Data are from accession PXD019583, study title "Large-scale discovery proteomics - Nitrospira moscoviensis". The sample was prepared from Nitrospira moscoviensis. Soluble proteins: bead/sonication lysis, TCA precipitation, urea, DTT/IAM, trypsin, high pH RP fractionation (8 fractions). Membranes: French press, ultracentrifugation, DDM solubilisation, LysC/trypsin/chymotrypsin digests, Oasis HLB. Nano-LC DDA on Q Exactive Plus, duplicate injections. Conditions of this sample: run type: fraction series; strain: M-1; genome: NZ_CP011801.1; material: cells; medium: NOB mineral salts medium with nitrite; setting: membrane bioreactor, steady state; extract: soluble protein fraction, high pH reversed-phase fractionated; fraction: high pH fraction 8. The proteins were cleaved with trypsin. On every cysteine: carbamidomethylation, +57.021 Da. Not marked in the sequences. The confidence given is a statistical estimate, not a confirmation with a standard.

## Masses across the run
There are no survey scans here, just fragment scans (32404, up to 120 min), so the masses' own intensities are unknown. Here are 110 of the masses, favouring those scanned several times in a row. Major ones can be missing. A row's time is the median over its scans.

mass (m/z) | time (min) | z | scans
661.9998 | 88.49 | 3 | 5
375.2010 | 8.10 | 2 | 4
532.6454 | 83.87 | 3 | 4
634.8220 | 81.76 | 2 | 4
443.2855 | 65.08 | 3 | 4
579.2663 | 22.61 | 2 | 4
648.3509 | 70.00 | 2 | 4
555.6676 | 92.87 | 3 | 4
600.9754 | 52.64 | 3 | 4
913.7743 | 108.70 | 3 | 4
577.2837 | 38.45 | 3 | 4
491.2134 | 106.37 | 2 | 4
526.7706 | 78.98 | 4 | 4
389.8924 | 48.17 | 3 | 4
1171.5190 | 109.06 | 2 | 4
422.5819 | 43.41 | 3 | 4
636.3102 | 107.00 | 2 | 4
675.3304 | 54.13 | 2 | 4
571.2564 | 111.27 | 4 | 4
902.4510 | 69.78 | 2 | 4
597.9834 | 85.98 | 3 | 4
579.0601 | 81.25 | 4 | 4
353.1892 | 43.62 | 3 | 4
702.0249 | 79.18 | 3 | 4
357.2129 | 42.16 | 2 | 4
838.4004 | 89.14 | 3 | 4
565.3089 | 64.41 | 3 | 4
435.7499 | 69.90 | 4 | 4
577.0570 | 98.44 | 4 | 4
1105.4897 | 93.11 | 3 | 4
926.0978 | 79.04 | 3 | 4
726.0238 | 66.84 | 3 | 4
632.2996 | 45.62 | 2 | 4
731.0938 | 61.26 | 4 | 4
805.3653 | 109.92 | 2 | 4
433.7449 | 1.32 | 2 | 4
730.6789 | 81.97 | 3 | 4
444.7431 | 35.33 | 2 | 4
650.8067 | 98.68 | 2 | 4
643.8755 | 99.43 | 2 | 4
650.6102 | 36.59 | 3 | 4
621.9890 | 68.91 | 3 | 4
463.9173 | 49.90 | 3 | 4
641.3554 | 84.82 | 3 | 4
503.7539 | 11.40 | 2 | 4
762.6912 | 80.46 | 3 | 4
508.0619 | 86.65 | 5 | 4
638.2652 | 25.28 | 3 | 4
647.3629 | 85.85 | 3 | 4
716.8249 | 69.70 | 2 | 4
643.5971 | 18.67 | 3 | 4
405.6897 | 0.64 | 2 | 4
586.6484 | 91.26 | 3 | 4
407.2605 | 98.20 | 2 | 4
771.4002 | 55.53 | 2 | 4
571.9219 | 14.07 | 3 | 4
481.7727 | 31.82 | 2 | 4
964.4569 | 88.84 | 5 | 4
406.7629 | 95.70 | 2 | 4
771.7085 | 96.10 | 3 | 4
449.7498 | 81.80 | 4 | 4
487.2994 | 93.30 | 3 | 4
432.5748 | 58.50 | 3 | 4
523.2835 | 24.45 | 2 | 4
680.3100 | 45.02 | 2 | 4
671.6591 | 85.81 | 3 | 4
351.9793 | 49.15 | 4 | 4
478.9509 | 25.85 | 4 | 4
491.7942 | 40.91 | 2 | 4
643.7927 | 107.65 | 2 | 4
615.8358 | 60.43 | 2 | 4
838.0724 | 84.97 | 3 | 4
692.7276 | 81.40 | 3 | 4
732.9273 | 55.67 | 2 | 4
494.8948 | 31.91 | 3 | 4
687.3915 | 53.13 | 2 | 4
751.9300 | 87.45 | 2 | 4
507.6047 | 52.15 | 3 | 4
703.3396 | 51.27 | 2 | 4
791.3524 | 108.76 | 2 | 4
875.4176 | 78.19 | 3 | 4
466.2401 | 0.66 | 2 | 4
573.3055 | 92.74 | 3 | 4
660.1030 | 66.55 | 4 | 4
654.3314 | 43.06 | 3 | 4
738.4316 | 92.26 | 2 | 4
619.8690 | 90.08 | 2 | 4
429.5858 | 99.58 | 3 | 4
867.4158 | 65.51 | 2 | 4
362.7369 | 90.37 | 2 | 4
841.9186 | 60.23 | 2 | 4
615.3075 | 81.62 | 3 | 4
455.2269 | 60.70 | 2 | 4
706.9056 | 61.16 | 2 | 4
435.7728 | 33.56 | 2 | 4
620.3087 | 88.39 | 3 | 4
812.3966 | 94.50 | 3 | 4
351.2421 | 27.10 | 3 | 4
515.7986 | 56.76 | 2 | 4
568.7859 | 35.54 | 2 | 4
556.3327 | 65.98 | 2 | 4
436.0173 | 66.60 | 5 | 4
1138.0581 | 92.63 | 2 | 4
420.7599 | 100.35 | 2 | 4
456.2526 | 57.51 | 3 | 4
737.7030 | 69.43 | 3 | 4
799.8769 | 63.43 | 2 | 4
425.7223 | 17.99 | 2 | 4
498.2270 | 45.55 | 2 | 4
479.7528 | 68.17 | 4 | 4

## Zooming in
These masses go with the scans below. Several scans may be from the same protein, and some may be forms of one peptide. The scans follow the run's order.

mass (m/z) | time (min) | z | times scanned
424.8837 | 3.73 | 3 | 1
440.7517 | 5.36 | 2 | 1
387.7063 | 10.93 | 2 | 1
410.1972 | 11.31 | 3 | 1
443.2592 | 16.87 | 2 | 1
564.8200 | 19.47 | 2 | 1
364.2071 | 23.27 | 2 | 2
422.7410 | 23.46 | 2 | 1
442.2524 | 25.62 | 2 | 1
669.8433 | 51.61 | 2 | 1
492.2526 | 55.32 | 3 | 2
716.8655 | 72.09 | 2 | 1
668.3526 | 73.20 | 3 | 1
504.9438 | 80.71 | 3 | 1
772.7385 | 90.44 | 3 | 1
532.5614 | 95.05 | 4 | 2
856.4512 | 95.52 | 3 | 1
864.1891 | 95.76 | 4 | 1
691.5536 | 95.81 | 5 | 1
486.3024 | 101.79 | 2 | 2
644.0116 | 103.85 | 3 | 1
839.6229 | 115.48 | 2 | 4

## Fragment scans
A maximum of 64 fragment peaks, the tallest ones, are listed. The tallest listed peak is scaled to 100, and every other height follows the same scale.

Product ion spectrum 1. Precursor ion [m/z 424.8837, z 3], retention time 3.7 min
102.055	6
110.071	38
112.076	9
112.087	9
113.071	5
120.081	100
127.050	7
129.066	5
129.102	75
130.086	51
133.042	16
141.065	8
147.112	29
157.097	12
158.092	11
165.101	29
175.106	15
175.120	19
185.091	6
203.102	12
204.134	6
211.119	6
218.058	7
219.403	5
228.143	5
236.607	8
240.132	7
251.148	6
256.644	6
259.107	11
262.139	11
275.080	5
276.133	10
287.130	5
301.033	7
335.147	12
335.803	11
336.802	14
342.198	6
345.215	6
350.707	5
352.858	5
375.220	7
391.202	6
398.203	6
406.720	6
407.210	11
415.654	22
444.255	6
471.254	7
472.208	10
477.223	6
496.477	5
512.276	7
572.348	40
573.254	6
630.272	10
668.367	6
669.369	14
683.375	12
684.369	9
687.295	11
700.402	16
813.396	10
Interpreted peaks:
m/z 147.112: y1
m/z 262.139: y2
m/z 375.220: y3
m/z 512.276: y4
m/z 256.644: y4^2+
m/z 684.369: y6
m/z 813.396: y7
m/z 407.210: y7^2+
m/z 471.254: y8^2+
m/z 391.202: y10^3+
m/z 203.102: b2
m/z 129.102: y1-18
m/z 130.086: y1-17
m/z 398.203: y7-18^2+
m/z 185.091: b2-18
m/z 175.106: a2
m/z 102.055: Imm-E
m/z 110.071: Imm-H
Interpretation: TTEKETAHLDK
Confidence in the match: 99%
Protein: Isoprenyl transferase (ispU, A0A0K2GA60)

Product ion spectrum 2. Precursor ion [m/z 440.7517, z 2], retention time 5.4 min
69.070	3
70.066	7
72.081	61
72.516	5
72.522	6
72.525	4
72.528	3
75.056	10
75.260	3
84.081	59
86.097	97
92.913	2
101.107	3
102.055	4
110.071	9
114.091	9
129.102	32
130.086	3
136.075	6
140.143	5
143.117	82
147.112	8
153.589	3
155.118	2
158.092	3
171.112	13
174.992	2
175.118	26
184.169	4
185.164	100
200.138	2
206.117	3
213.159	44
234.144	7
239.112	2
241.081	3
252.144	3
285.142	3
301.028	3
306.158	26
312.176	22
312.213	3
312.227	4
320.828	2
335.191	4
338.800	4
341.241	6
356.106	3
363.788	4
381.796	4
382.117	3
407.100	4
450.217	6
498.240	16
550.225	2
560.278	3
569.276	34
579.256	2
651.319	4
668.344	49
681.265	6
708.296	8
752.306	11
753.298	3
Interpreted peaks:
m/z 175.118: y1
m/z 312.176: y2
m/z 498.240: y4
m/z 569.276: y5
m/z 285.142: y5^2+
m/z 668.344: y6
m/z 213.159: b2
m/z 312.227: b3
m/z 158.092: y1-17
m/z 651.319: y6-17
m/z 185.164: a2
m/z 143.117: int. VA-28
m/z 171.112: int. VA
m/z 72.081: Imm-V
m/z 86.097: Imm-L/I
m/z 102.055: Imm-E
m/z 110.071: Imm-H
Interpretation: VIVAGEHR
Confidence in the match: 99%
Protein: Nitrogen regulatory protein P-II (glnB, A0A0K2GJU3)

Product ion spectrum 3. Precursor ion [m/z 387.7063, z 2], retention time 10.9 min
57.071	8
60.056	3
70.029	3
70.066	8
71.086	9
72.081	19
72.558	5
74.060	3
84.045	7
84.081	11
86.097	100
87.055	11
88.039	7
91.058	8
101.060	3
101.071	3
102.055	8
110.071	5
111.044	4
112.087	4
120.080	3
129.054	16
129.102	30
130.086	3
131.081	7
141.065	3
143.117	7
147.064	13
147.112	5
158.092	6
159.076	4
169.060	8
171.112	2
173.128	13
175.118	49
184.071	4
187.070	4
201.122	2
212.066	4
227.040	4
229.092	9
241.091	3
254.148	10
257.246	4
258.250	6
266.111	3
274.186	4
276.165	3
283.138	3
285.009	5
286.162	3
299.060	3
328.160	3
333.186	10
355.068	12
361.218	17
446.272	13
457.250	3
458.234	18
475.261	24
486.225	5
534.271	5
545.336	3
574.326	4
Interpreted peaks:
m/z 175.118: y1
m/z 274.186: y2
m/z 361.218: y3
m/z 475.261: y4
m/z 187.070: b2
m/z 158.092: y1-17
m/z 457.250: y4-18
m/z 458.234: y4-17
m/z 286.162: y5-17^2+
m/z 169.060: b2-18
m/z 102.055: a1
m/z 159.076: a2
m/z 143.117: int. GI-28
m/z 171.112: int. GI
m/z 72.081: Imm-V
m/z 84.045: Imm-E-18
m/z 86.097: Imm-L/I
m/z 87.055: Imm-N
m/z 112.087: Imm-R-17
Interpretation: EGINSVR
Confidence in the match: 99%
Protein: Isoprenyl transferase (ispU, A0A0K2GA60)

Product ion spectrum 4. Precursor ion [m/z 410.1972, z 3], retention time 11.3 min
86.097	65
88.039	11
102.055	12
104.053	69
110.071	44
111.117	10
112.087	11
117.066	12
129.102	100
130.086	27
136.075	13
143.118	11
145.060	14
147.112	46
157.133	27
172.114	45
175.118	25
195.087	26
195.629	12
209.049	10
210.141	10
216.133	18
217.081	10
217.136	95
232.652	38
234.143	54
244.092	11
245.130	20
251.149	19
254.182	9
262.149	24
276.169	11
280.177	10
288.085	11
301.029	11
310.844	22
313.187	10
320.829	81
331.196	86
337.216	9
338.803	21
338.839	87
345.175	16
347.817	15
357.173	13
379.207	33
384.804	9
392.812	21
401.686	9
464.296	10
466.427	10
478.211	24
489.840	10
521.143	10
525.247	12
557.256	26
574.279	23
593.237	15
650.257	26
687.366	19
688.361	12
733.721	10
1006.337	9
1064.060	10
Interpreted peaks:
m/z 147.112: y1
m/z 234.143: y2
m/z 478.211: y4
m/z 593.237: y5
m/z 650.257: y6
m/z 379.207: b4
m/z 129.102: y1-18
m/z 130.086: y1-17
m/z 216.133: y2-18
m/z 345.175: y3-18
m/z 157.133: a2
m/z 86.097: Imm-L/I
m/z 88.039: Imm-D
m/z 102.055: Imm-E
m/z 110.071: Imm-H
Interpretation: ALHGISGDDESK
Confidence in the match: 99%
Protein: Rubrerythrin diiron-binding domain-containing protein (NITMOv2_0701, A0A0K2G951)

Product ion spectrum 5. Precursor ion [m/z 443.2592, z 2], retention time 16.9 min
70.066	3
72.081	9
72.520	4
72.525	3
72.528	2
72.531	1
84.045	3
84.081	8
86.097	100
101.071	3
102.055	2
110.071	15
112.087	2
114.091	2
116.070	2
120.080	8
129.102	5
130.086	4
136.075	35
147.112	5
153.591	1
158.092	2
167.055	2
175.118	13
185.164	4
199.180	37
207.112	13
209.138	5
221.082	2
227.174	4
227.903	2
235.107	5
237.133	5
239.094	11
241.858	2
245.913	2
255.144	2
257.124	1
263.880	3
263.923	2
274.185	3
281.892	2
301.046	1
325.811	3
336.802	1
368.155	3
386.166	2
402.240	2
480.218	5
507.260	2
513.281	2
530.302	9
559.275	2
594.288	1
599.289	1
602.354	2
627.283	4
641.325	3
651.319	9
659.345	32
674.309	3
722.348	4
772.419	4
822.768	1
Interpreted peaks:
m/z 175.118: y1
m/z 274.185: y2
m/z 402.240: y3
m/z 530.302: y4
m/z 659.345: y5
m/z 227.174: b2
m/z 158.092: y1-17
m/z 513.281: y4-17
m/z 199.180: a2
m/z 257.124: int. QQ
m/z 368.155: int. EQQ-18
m/z 386.166: int. EQQ
m/z 72.081: Imm-V
m/z 84.045: Imm-E-18
m/z 86.097: Imm-L/I
m/z 101.071: Imm-Q
m/z 102.055: Imm-E
m/z 112.087: Imm-R-17
Interpretation: LIEQQVR
Confidence in the match: 99%
Protein: Isoprenyl transferase (ispU, A0A0K2GA60)

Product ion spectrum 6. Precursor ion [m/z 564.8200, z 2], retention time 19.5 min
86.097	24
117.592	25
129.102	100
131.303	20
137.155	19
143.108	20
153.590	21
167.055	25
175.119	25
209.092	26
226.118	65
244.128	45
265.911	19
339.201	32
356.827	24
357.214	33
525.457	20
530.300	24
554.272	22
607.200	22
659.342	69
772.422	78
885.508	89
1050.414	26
Against scan 5, the neutral mass is about 243.12 Da heavier. Shared peaks include scan 5's y1, y4 and y5.
Interpreted peaks:
m/z 175.119: y1
m/z 530.300: y4
m/z 659.342: y5
m/z 772.422: y6
m/z 885.508: y7
m/z 244.128: b2
m/z 357.214: b3
m/z 226.118: b2-18
m/z 339.201: b3-18
m/z 86.097: Imm-L/I
Interpretation: DKLIEQQVR
Confidence in the match: 99%
Protein: Isoprenyl transferase (ispU, A0A0K2GA60)

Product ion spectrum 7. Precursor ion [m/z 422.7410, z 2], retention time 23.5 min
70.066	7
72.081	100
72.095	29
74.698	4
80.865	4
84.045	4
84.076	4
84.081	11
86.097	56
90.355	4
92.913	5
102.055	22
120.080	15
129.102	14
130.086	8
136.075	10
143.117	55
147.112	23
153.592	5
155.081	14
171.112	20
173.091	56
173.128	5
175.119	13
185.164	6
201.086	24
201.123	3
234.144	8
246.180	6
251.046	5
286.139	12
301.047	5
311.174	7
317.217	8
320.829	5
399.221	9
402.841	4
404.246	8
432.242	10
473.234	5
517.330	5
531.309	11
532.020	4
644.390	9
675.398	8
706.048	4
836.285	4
Interpreted peaks:
m/z 147.112: y1
m/z 246.180: y2
m/z 317.217: y3
m/z 432.242: y4
m/z 531.309: y5
m/z 644.390: y6
m/z 201.086: b2
m/z 129.102: y1-18
m/z 130.086: y1-17
m/z 173.091: a2
m/z 143.117: int. AV-28
m/z 171.112: int. AV
m/z 286.139: int. VDA
m/z 399.221: int. IVDA
m/z 72.081: Imm-V
m/z 84.045: Imm-E-18
m/z 84.081: Imm-K-17
m/z 86.097: Imm-L/I
m/z 102.055: Imm-E
Interpretation: AEIVDAVK
Confidence in the match: 99%
Protein: Isoprenyl transferase (ispU, A0A0K2GA60)

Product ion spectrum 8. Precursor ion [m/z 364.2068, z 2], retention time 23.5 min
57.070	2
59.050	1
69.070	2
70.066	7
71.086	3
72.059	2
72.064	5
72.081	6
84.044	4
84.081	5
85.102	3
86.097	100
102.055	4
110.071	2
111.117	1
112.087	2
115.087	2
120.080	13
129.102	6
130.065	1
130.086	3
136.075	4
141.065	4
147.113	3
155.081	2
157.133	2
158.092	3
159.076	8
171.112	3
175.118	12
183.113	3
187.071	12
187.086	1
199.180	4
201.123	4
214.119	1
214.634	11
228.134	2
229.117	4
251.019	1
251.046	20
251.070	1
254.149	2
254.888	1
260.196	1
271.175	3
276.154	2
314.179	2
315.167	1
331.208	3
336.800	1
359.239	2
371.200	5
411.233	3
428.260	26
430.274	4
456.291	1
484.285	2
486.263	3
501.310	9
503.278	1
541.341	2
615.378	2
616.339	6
Interpreted peaks:
m/z 175.118: y1
m/z 331.208: y3
m/z 428.260: y4
m/z 214.634: y4^2+
m/z 541.341: y5
m/z 271.175: y5^2+
m/z 187.071: b2
m/z 158.092: y1-17
m/z 314.179: y3-17
m/z 411.233: y4-17
m/z 159.076: a2
m/z 155.081: int. PG
m/z 254.149: int. PGV
m/z 70.066: Imm-P
m/z 72.081: Imm-V
m/z 84.044: Imm-E-18
m/z 86.097: Imm-L/I
m/z 102.055: Imm-E
m/z 112.087: Imm-R-17
Interpretation: GEIPGVR
Confidence in the match: 90%
Protein: 30S ribosomal protein S14 type Z (rpsZ, A0A0K2GAL3)

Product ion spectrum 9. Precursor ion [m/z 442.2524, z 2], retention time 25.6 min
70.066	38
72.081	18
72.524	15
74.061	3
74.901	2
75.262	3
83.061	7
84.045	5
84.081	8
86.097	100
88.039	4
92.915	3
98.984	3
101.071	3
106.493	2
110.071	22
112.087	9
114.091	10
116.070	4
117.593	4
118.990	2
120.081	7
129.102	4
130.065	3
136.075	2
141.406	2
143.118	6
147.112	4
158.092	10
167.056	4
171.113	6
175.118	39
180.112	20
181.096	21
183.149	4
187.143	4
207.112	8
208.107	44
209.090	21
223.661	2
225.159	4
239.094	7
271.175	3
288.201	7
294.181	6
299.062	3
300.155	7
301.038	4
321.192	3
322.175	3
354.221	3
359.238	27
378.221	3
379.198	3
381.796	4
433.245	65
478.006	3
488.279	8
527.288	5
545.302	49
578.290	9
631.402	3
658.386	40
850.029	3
Interpreted peaks:
m/z 175.118: y1
m/z 288.201: y2
m/z 359.238: y3
m/z 488.279: y4
m/z 545.302: y5
m/z 658.386: y6
m/z 378.221: y7^2+
m/z 158.092: y1-17
m/z 271.175: y2-17
m/z 527.288: y5-18
m/z 208.107: b2-18
m/z 209.090: b2-17
m/z 321.192: b3-18
m/z 322.175: b3-17
m/z 379.198: b4-17
m/z 578.290: b6-18
m/z 101.071: a1
m/z 433.245: prec-18^2+
m/z 143.118: int. LG-28
m/z 171.113: int. LG
m/z 300.155: int. LGE
m/z 70.066: Imm-P
m/z 84.045: Imm-E-18
m/z 86.097: Imm-L/I
m/z 112.087: Imm-R-17
Interpretation: QPLGEALR
Confidence in the match: 99%
Protein: Rubrerythrin diiron-binding domain-containing protein (NITMOv2_0701, A0A0K2G951)

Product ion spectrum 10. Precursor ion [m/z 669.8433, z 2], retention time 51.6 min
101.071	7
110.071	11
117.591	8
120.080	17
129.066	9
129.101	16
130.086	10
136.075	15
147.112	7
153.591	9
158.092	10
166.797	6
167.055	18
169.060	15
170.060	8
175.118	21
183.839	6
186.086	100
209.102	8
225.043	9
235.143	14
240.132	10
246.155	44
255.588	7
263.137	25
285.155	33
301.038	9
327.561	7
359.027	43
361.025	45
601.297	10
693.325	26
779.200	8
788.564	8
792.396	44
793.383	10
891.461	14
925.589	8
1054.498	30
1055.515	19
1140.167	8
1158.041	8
Interpreted peaks:
m/z 175.118: y1
m/z 246.155: y2
m/z 693.325: y6
m/z 792.396: y7
m/z 891.461: y8
m/z 186.086: b2
m/z 285.155: b3
m/z 169.060: b2-17
m/z 158.092: a2
m/z 235.143: int. VY-28
m/z 263.137: int. VY
m/z 101.071: Imm-Q
m/z 120.080: Imm-F
m/z 136.075: Imm-Y
Interpretation: GQVYVVGQFDAR
Confidence in the match: 99%
Protein: Lipoprotein (NITMOv2_0999, A0A0K2G8Z2)

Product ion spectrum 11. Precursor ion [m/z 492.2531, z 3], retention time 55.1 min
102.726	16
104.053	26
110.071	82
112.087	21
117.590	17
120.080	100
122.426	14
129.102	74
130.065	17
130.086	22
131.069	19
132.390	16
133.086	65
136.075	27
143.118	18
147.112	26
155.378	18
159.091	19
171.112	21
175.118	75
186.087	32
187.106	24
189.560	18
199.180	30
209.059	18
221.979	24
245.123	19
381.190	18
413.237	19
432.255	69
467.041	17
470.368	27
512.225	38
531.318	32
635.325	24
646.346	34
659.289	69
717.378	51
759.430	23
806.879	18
Interpreted peaks:
m/z 175.118: y1
m/z 432.255: y4
m/z 531.318: y5
m/z 646.346: y6
m/z 717.378: y7
m/z 381.190: b4
m/z 512.225: b5
m/z 659.289: b6
m/z 245.123: y2-17
m/z 143.118: int. VA-28
m/z 171.112: int. VA
m/z 187.106: int. VS
m/z 104.053: Imm-M
m/z 110.071: Imm-H
m/z 112.087: Imm-R-17
m/z 120.080: Imm-F
Interpretation: HSGVMFVADVAVSR
Confidence in the match: 99%
Protein: Nitrogen regulatory protein P-II (glnB, A0A0K2GJU3)

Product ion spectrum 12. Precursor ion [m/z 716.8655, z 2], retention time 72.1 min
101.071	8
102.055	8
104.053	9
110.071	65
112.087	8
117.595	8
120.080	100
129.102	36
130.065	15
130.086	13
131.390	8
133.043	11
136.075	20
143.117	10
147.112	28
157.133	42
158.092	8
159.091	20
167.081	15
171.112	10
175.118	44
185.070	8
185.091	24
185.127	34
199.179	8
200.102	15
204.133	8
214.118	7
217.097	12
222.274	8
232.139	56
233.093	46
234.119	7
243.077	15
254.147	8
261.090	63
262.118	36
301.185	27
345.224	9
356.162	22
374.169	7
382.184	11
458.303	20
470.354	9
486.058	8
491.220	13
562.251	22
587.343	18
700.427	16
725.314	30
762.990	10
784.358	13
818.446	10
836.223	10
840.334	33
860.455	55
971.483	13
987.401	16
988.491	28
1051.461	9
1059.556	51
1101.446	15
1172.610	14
Interpreted peaks:
m/z 175.118: y1
m/z 345.224: y3
m/z 458.303: y4
m/z 587.343: y5
m/z 700.427: y6
m/z 860.455: y7
m/z 1059.556: y9
m/z 1172.610: y10
m/z 261.090: b2
m/z 374.169: b3
m/z 158.092: y1-17
m/z 971.483: y8-17
m/z 243.077: b2-18
m/z 356.162: b3-18
m/z 102.055: a1
m/z 233.093: a2
m/z 101.071: Imm-Q
m/z 104.053: Imm-M
m/z 112.087: Imm-R-17
m/z 133.043: Imm-C(cam)
Interpretation: EMIAQCLELGIR
Confidence in the match: 99%
Protein: Isoprenyl transferase (ispU, A0A0K2GA60)
Apparently also in the isolation window: LAFNFDYASGDGR (2+), giving b2 185.127, y2 232.139, y6 562.251, y7 725.314, y8 840.334, y9 987.401, y10 1101.446

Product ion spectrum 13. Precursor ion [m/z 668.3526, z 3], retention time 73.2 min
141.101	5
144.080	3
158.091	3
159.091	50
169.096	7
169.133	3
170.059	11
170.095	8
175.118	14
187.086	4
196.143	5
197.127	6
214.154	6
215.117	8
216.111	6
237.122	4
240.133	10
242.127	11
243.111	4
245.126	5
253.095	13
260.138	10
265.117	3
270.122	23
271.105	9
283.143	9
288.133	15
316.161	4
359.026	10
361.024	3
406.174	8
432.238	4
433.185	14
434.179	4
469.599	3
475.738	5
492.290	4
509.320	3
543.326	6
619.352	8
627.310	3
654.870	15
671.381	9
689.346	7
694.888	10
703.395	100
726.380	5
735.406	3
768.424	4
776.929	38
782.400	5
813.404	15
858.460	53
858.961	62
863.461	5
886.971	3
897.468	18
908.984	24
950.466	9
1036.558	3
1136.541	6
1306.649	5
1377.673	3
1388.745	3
Interpreted peaks:
m/z 175.118: y1
m/z 543.326: y5
m/z 671.381: y6
m/z 897.468: y8
m/z 619.352: y11^2+
m/z 654.870: y12^2+
m/z 703.395: y13^2+
m/z 776.929: y14^2+
m/z 858.460: y15^2+
m/z 908.984: y16^2+
m/z 288.133: b2
m/z 950.466: b8
m/z 158.091: y1-17
m/z 245.126: y2-17
m/z 316.161: y3-17
m/z 1036.558: y9-17
m/z 1388.745: y13-17
m/z 694.888: y13-17^2+
m/z 270.122: b2-18
m/z 433.185: b3-18
m/z 260.138: a2
m/z 141.101: int. PA-28
m/z 169.096: int. PA
m/z 237.122: int. TY-28
m/z 240.133: int. PAA
m/z 265.117: int. TY
m/z 509.320: int. PAALR
m/z 159.091: Imm-W
m/z 858.961: y15^2+ isotope
Interpretation: WTYFPAALRPEQPLASR
Confidence in the match: 99%
Protein: Lipoprotein (NITMOv2_0999, A0A0K2G8Z2)

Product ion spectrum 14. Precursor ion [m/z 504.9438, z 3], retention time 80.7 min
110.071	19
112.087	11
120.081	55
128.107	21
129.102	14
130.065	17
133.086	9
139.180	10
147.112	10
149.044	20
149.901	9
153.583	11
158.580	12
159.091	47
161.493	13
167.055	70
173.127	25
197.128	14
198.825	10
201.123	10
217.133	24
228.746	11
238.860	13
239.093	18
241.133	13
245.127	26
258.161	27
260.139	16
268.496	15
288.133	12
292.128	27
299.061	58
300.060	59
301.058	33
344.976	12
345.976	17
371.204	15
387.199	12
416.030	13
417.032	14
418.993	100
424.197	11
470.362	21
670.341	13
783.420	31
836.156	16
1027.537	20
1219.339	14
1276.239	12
Interpreted peaks:
m/z 147.112: y1
m/z 371.204: y3
m/z 670.341: y6
m/z 783.420: y7
m/z 1027.537: y9
m/z 201.123: b2
m/z 387.199: b3
m/z 129.102: y1-18
m/z 173.127: a2
m/z 110.071: Imm-H
m/z 120.081: Imm-F
m/z 159.091: Imm-W
Interpretation: VTWVPFIDALHSK
Confidence in the match: 99%
Protein: VanZ-like domain-containing protein (NITMOv2_2225, A0A0K2GCF4)

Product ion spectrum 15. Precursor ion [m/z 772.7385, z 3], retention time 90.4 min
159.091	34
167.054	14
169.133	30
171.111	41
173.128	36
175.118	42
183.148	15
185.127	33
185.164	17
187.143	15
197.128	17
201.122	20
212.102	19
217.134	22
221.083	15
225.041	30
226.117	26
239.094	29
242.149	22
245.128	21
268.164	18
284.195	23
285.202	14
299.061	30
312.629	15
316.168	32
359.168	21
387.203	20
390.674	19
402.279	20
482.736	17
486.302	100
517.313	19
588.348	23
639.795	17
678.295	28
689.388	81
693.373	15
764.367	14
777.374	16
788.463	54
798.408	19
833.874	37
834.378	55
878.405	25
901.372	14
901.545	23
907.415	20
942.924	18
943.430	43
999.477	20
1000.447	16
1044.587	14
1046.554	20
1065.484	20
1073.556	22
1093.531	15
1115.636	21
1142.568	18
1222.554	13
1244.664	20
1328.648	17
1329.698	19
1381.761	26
Interpreted peaks:
m/z 175.118: y1
m/z 517.313: y4
m/z 588.348: y5
m/z 689.388: y6
m/z 788.463: y7
m/z 901.545: y8
m/z 1115.636: y10
m/z 1244.664: y11
m/z 1381.761: y12
m/z 171.111: b2
m/z 284.195: b3
m/z 764.367: b13^2+
m/z 387.203: y3-17
Interpretation: GILMDEFKHEDVLVTALTQR at M+1
Confidence in the match: 99%
Protein: Rubrerythrin diiron-binding domain-containing protein (NITMOv2_0701, A0A0K2G951)

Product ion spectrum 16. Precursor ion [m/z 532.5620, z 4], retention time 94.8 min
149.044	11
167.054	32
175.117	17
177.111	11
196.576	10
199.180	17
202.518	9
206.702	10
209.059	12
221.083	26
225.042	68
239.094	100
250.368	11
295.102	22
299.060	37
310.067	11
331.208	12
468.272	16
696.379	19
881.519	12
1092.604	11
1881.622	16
Interpreted peaks:
m/z 175.117: y1
m/z 331.208: y3
m/z 468.272: y4
m/z 696.379: y6
m/z 199.180: a2
Interpretation: LLGTTGIHLVLEAIEVHGVR
Confidence in the match: 60%
Protein: Rubrerythrin diiron-binding domain-containing protein (NITMOv2_0701, A0A0K2G951), if the peptide is right

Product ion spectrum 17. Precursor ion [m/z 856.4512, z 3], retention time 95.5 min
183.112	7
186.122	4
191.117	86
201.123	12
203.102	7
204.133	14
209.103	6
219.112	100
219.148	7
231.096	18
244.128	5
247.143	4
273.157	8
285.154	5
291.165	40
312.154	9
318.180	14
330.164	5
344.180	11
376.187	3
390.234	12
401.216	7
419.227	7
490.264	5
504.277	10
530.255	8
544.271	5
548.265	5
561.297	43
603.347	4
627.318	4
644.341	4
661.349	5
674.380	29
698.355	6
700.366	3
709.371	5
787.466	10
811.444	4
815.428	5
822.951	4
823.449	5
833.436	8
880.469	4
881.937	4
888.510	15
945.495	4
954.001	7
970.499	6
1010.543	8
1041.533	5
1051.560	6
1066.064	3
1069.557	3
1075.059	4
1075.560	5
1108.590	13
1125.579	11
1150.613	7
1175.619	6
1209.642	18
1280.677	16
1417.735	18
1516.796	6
Interpreted peaks:
m/z 204.133: y2
m/z 291.165: y3
m/z 390.234: y4
m/z 504.277: y5
m/z 561.297: y6
m/z 674.380: y7
m/z 787.466: y8
m/z 888.510: y9
m/z 1108.590: y11
m/z 1209.642: y12
m/z 1280.677: y13
m/z 1417.735: y14
m/z 709.371: y14^2+
m/z 822.951: y16^2+
m/z 880.469: y17^2+
m/z 954.001: y18^2+
m/z 1010.543: y19^2+
m/z 1075.059: y20^2+
m/z 1125.579: y21^2+
m/z 219.112: b2
m/z 318.180: b3
m/z 419.227: b4
m/z 548.265: b5
m/z 661.349: b6
m/z 1150.613: b10
m/z 644.341: b11^2+
m/z 186.122: y2-18
m/z 273.157: y3-18
m/z 244.128: y5-17^2+
m/z 544.271: y6-17
m/z 700.366: y14-18^2+
m/z 945.495: y18-17^2+
m/z 1066.064: y20-18^2+
m/z 401.216: b4-18
m/z 530.255: b5-18
m/z 881.937: b16-18^2+
m/z 191.117: a2
m/z 183.112: int. VT-18
m/z 201.123: int. VT
m/z 203.102: int. TE-28
m/z 209.103: int. HA
m/z 219.148: int. FV-28
m/z 231.096: int. TE
m/z 247.143: int. FV
m/z 285.154: int. IGN
m/z 312.154: int. VTE-18
m/z 330.164: int. VTE
m/z 344.180: int. TEL
m/z 376.187: int. LFD
m/z 490.264: int. FDKV
m/z 823.449: y16^2+ isotope
m/z 1075.560: y20^2+ isotope
Interpretation: AFVTELFDKVHATGYTIIGNVSGK
Confidence in the match: 99%
Protein: Nitrogen regulatory protein P-II (glnB, A0A0K2GJU3)

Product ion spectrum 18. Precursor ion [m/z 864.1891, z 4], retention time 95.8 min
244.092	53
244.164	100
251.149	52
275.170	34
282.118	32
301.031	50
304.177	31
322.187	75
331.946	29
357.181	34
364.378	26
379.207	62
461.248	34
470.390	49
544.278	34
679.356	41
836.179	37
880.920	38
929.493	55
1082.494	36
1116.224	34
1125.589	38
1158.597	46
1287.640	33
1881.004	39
Interpreted peaks:
m/z 275.170: y2
m/z 461.248: y3
m/z 679.356: y5
m/z 929.493: y7
m/z 1158.597: y9
m/z 1287.640: y10
m/z 322.187: b3
m/z 379.207: b4
m/z 304.177: b3-18
m/z 244.092: int. NE
m/z 251.149: int. LH
Interpretation: ALHGISGDDESKATLNELITVETQHLAFWQK at M+2
Confidence in the match: 75%
Competing matches: ALHGISGDDESKATLN(+0.98)ELITVETQHLAFWQK at M+1, 10%
Protein: Rubrerythrin diiron-binding domain-containing protein (NITMOv2_0701, A0A0K2G951)

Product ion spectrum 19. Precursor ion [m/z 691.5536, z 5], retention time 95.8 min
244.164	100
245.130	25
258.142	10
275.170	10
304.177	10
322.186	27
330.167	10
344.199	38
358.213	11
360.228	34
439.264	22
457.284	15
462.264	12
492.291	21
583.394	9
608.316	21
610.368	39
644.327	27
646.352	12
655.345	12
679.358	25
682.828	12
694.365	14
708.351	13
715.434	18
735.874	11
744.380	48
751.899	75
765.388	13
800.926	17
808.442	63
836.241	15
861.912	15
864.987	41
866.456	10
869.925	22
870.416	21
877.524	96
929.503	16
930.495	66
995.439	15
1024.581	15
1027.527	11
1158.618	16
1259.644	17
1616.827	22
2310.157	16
Interpreted peaks:
m/z 275.170: y2
m/z 608.316: y4
m/z 679.358: y5
m/z 929.503: y7
m/z 1158.618: y9
m/z 644.327: y10^2+
m/z 744.380: y12^2+
m/z 800.926: y13^2+
m/z 322.186: b3
m/z 492.291: b5
m/z 995.439: b10
m/z 869.925: b17^2+
m/z 765.388: b22^3+
m/z 258.142: y2-17
m/z 735.874: y12-17^2+
m/z 304.177: b3-18
m/z 682.828: b14-18^2+
m/z 330.167: int. TVE
Interpretation: ALHGISGDDESKATLNELITVETQHLAFWQK at M+2
Confidence in the match: 85%
Protein: Rubrerythrin diiron-binding domain-containing protein (NITMOv2_0701, A0A0K2G951)

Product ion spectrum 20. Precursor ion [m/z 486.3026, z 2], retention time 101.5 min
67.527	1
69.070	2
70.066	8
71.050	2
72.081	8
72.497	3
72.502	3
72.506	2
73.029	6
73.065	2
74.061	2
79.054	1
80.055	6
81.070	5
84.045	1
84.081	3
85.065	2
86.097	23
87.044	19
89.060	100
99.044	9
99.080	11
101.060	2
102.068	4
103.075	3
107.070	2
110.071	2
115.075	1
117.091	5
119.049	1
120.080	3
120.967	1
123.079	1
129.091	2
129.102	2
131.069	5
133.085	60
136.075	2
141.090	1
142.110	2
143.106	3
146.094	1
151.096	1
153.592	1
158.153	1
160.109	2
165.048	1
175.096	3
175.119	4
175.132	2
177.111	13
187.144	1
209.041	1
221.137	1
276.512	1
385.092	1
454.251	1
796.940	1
Interpreted peaks: none made
Interpretation: not identified

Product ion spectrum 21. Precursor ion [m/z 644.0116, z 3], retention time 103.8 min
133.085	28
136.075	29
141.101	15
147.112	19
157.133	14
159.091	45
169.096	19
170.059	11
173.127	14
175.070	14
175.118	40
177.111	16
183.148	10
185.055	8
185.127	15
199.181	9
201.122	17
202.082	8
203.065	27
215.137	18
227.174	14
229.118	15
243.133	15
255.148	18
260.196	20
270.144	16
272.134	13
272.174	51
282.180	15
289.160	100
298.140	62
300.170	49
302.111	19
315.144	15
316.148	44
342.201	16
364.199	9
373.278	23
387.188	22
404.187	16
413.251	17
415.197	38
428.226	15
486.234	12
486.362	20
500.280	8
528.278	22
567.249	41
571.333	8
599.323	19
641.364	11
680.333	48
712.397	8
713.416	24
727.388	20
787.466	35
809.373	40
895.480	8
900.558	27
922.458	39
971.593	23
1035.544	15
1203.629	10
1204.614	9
Interpreted peaks:
m/z 175.118: y1
m/z 289.160: y2
m/z 404.187: y3
m/z 567.249: y4
m/z 680.333: y5
m/z 809.373: y6
m/z 922.458: y7
m/z 1035.544: y8
m/z 1203.629: y10
m/z 300.170: b2
m/z 413.251: b3
m/z 727.388: b5
m/z 895.480: b7
m/z 272.134: y2-17
m/z 272.174: a2
m/z 141.101: int. PA-28
m/z 157.133: int. AI-28
m/z 169.096: int. PA
m/z 185.127: int. AI
m/z 199.181: int. IL-28
m/z 215.137: int. LE-28
m/z 227.174: int. IL
m/z 243.133: int. LE
m/z 282.180: int. PAI
m/z 315.144: int. WQ
m/z 428.226: int. LWQ
m/z 136.075: Imm-Y
m/z 159.091: Imm-W
Interpretation: WILWQPAILELYDNR
Confidence in the match: 99%
Protein: Putative pentaheme cytochrome c (NITMOv2_3598, A0A0K2GGB1)

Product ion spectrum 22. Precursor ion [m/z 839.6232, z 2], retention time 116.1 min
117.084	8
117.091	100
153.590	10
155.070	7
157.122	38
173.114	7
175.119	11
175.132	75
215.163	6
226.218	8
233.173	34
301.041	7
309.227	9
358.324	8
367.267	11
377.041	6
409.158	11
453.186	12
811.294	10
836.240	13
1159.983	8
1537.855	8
Interpreted peaks: none made
Interpretation: none found

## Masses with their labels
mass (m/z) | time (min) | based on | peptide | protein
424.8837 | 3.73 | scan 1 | TTEKETAHLDK | ispU
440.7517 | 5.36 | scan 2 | VIVAGEHR | glnB
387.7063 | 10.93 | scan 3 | EGINSVR | ispU
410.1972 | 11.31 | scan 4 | ALHGISGDDESK | Rubrerythrin diiron-binding domain-containing protein (A0A0K2G951)
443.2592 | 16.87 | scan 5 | LIEQQVR | ispU
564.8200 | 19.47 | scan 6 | DKLIEQQVR | ispU
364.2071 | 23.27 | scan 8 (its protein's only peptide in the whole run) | GEIPGVR | rpsZ (rests on one peptide)
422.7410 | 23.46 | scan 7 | AEIVDAVK | ispU
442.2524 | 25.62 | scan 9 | QPLGEALR | Rubrerythrin diiron-binding domain-containing protein (A0A0K2G951)
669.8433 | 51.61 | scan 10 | GQVYVVGQFDAR | Lipoprotein (A0A0K2G8Z2)
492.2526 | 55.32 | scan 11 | HSGVMFVADVAVSR | glnB
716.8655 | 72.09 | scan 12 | EMIAQCLELGIR | ispU
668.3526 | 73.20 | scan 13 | WTYFPAALRPEQPLASR | Lipoprotein (A0A0K2G8Z2)
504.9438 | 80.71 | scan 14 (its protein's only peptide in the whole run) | VTWVPFIDALHSK | VanZ-like domain-containing protein (A0A0K2GCF4) (rests on one peptide)
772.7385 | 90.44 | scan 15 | GILMDEFKHEDVLVTALTQR at M+1 | Rubrerythrin diiron-binding domain-containing protein (A0A0K2G951)
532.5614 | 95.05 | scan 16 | LLGTTGIHLVLEAIEVHGVR (uncertain) | Rubrerythrin diiron-binding domain-containing protein (A0A0K2G951), if the peptide is right
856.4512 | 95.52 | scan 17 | AFVTELFDKVHATGYTIIGNVSGK | glnB
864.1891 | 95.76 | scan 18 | ALHGISGDDESKATLNELITVETQHLAFWQK at M+2 (uncertain) | Rubrerythrin diiron-binding domain-containing protein (A0A0K2G951)
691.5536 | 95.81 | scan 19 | ALHGISGDDESKATLNELITVETQHLAFWQK at M+2 | Rubrerythrin diiron-binding domain-containing protein (A0A0K2G951)
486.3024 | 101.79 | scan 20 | unknown | -
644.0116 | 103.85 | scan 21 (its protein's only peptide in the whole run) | WILWQPAILELYDNR | Putative pentaheme cytochrome c (A0A0K2GGB1) (rests on one peptide)
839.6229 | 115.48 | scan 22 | unknown | -

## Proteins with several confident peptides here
- Scans 1, 3, 5, 6, 7 and 12: 6 peptides of Isoprenyl transferase (ispU, A0A0K2GA60). These scans cover residues 54-72, 107-115, 135-145 and 158-165 of its 261 residues.
- Scans 2, 11 and 17: 3 peptides of Nitrogen regulatory protein P-II (glnB, A0A0K2GJU3). These scans cover residues 14-45 and 89-102 of its 113 residues.
- Scans 4, 9, 15, 18 and 19: 4 peptides of Rubrerythrin diiron-binding domain-containing protein (NITMOv2_0701, A0A0K2G951). These scans cover residues 28-58 and 115-142 of its 321 residues. Scan 16 may belong here too.
- Scans 10 and 13: 2 peptides of Lipoprotein (NITMOv2_0999, A0A0K2G8Z2). These scans cover residues 89-100 and 135-151 of its 151 residues.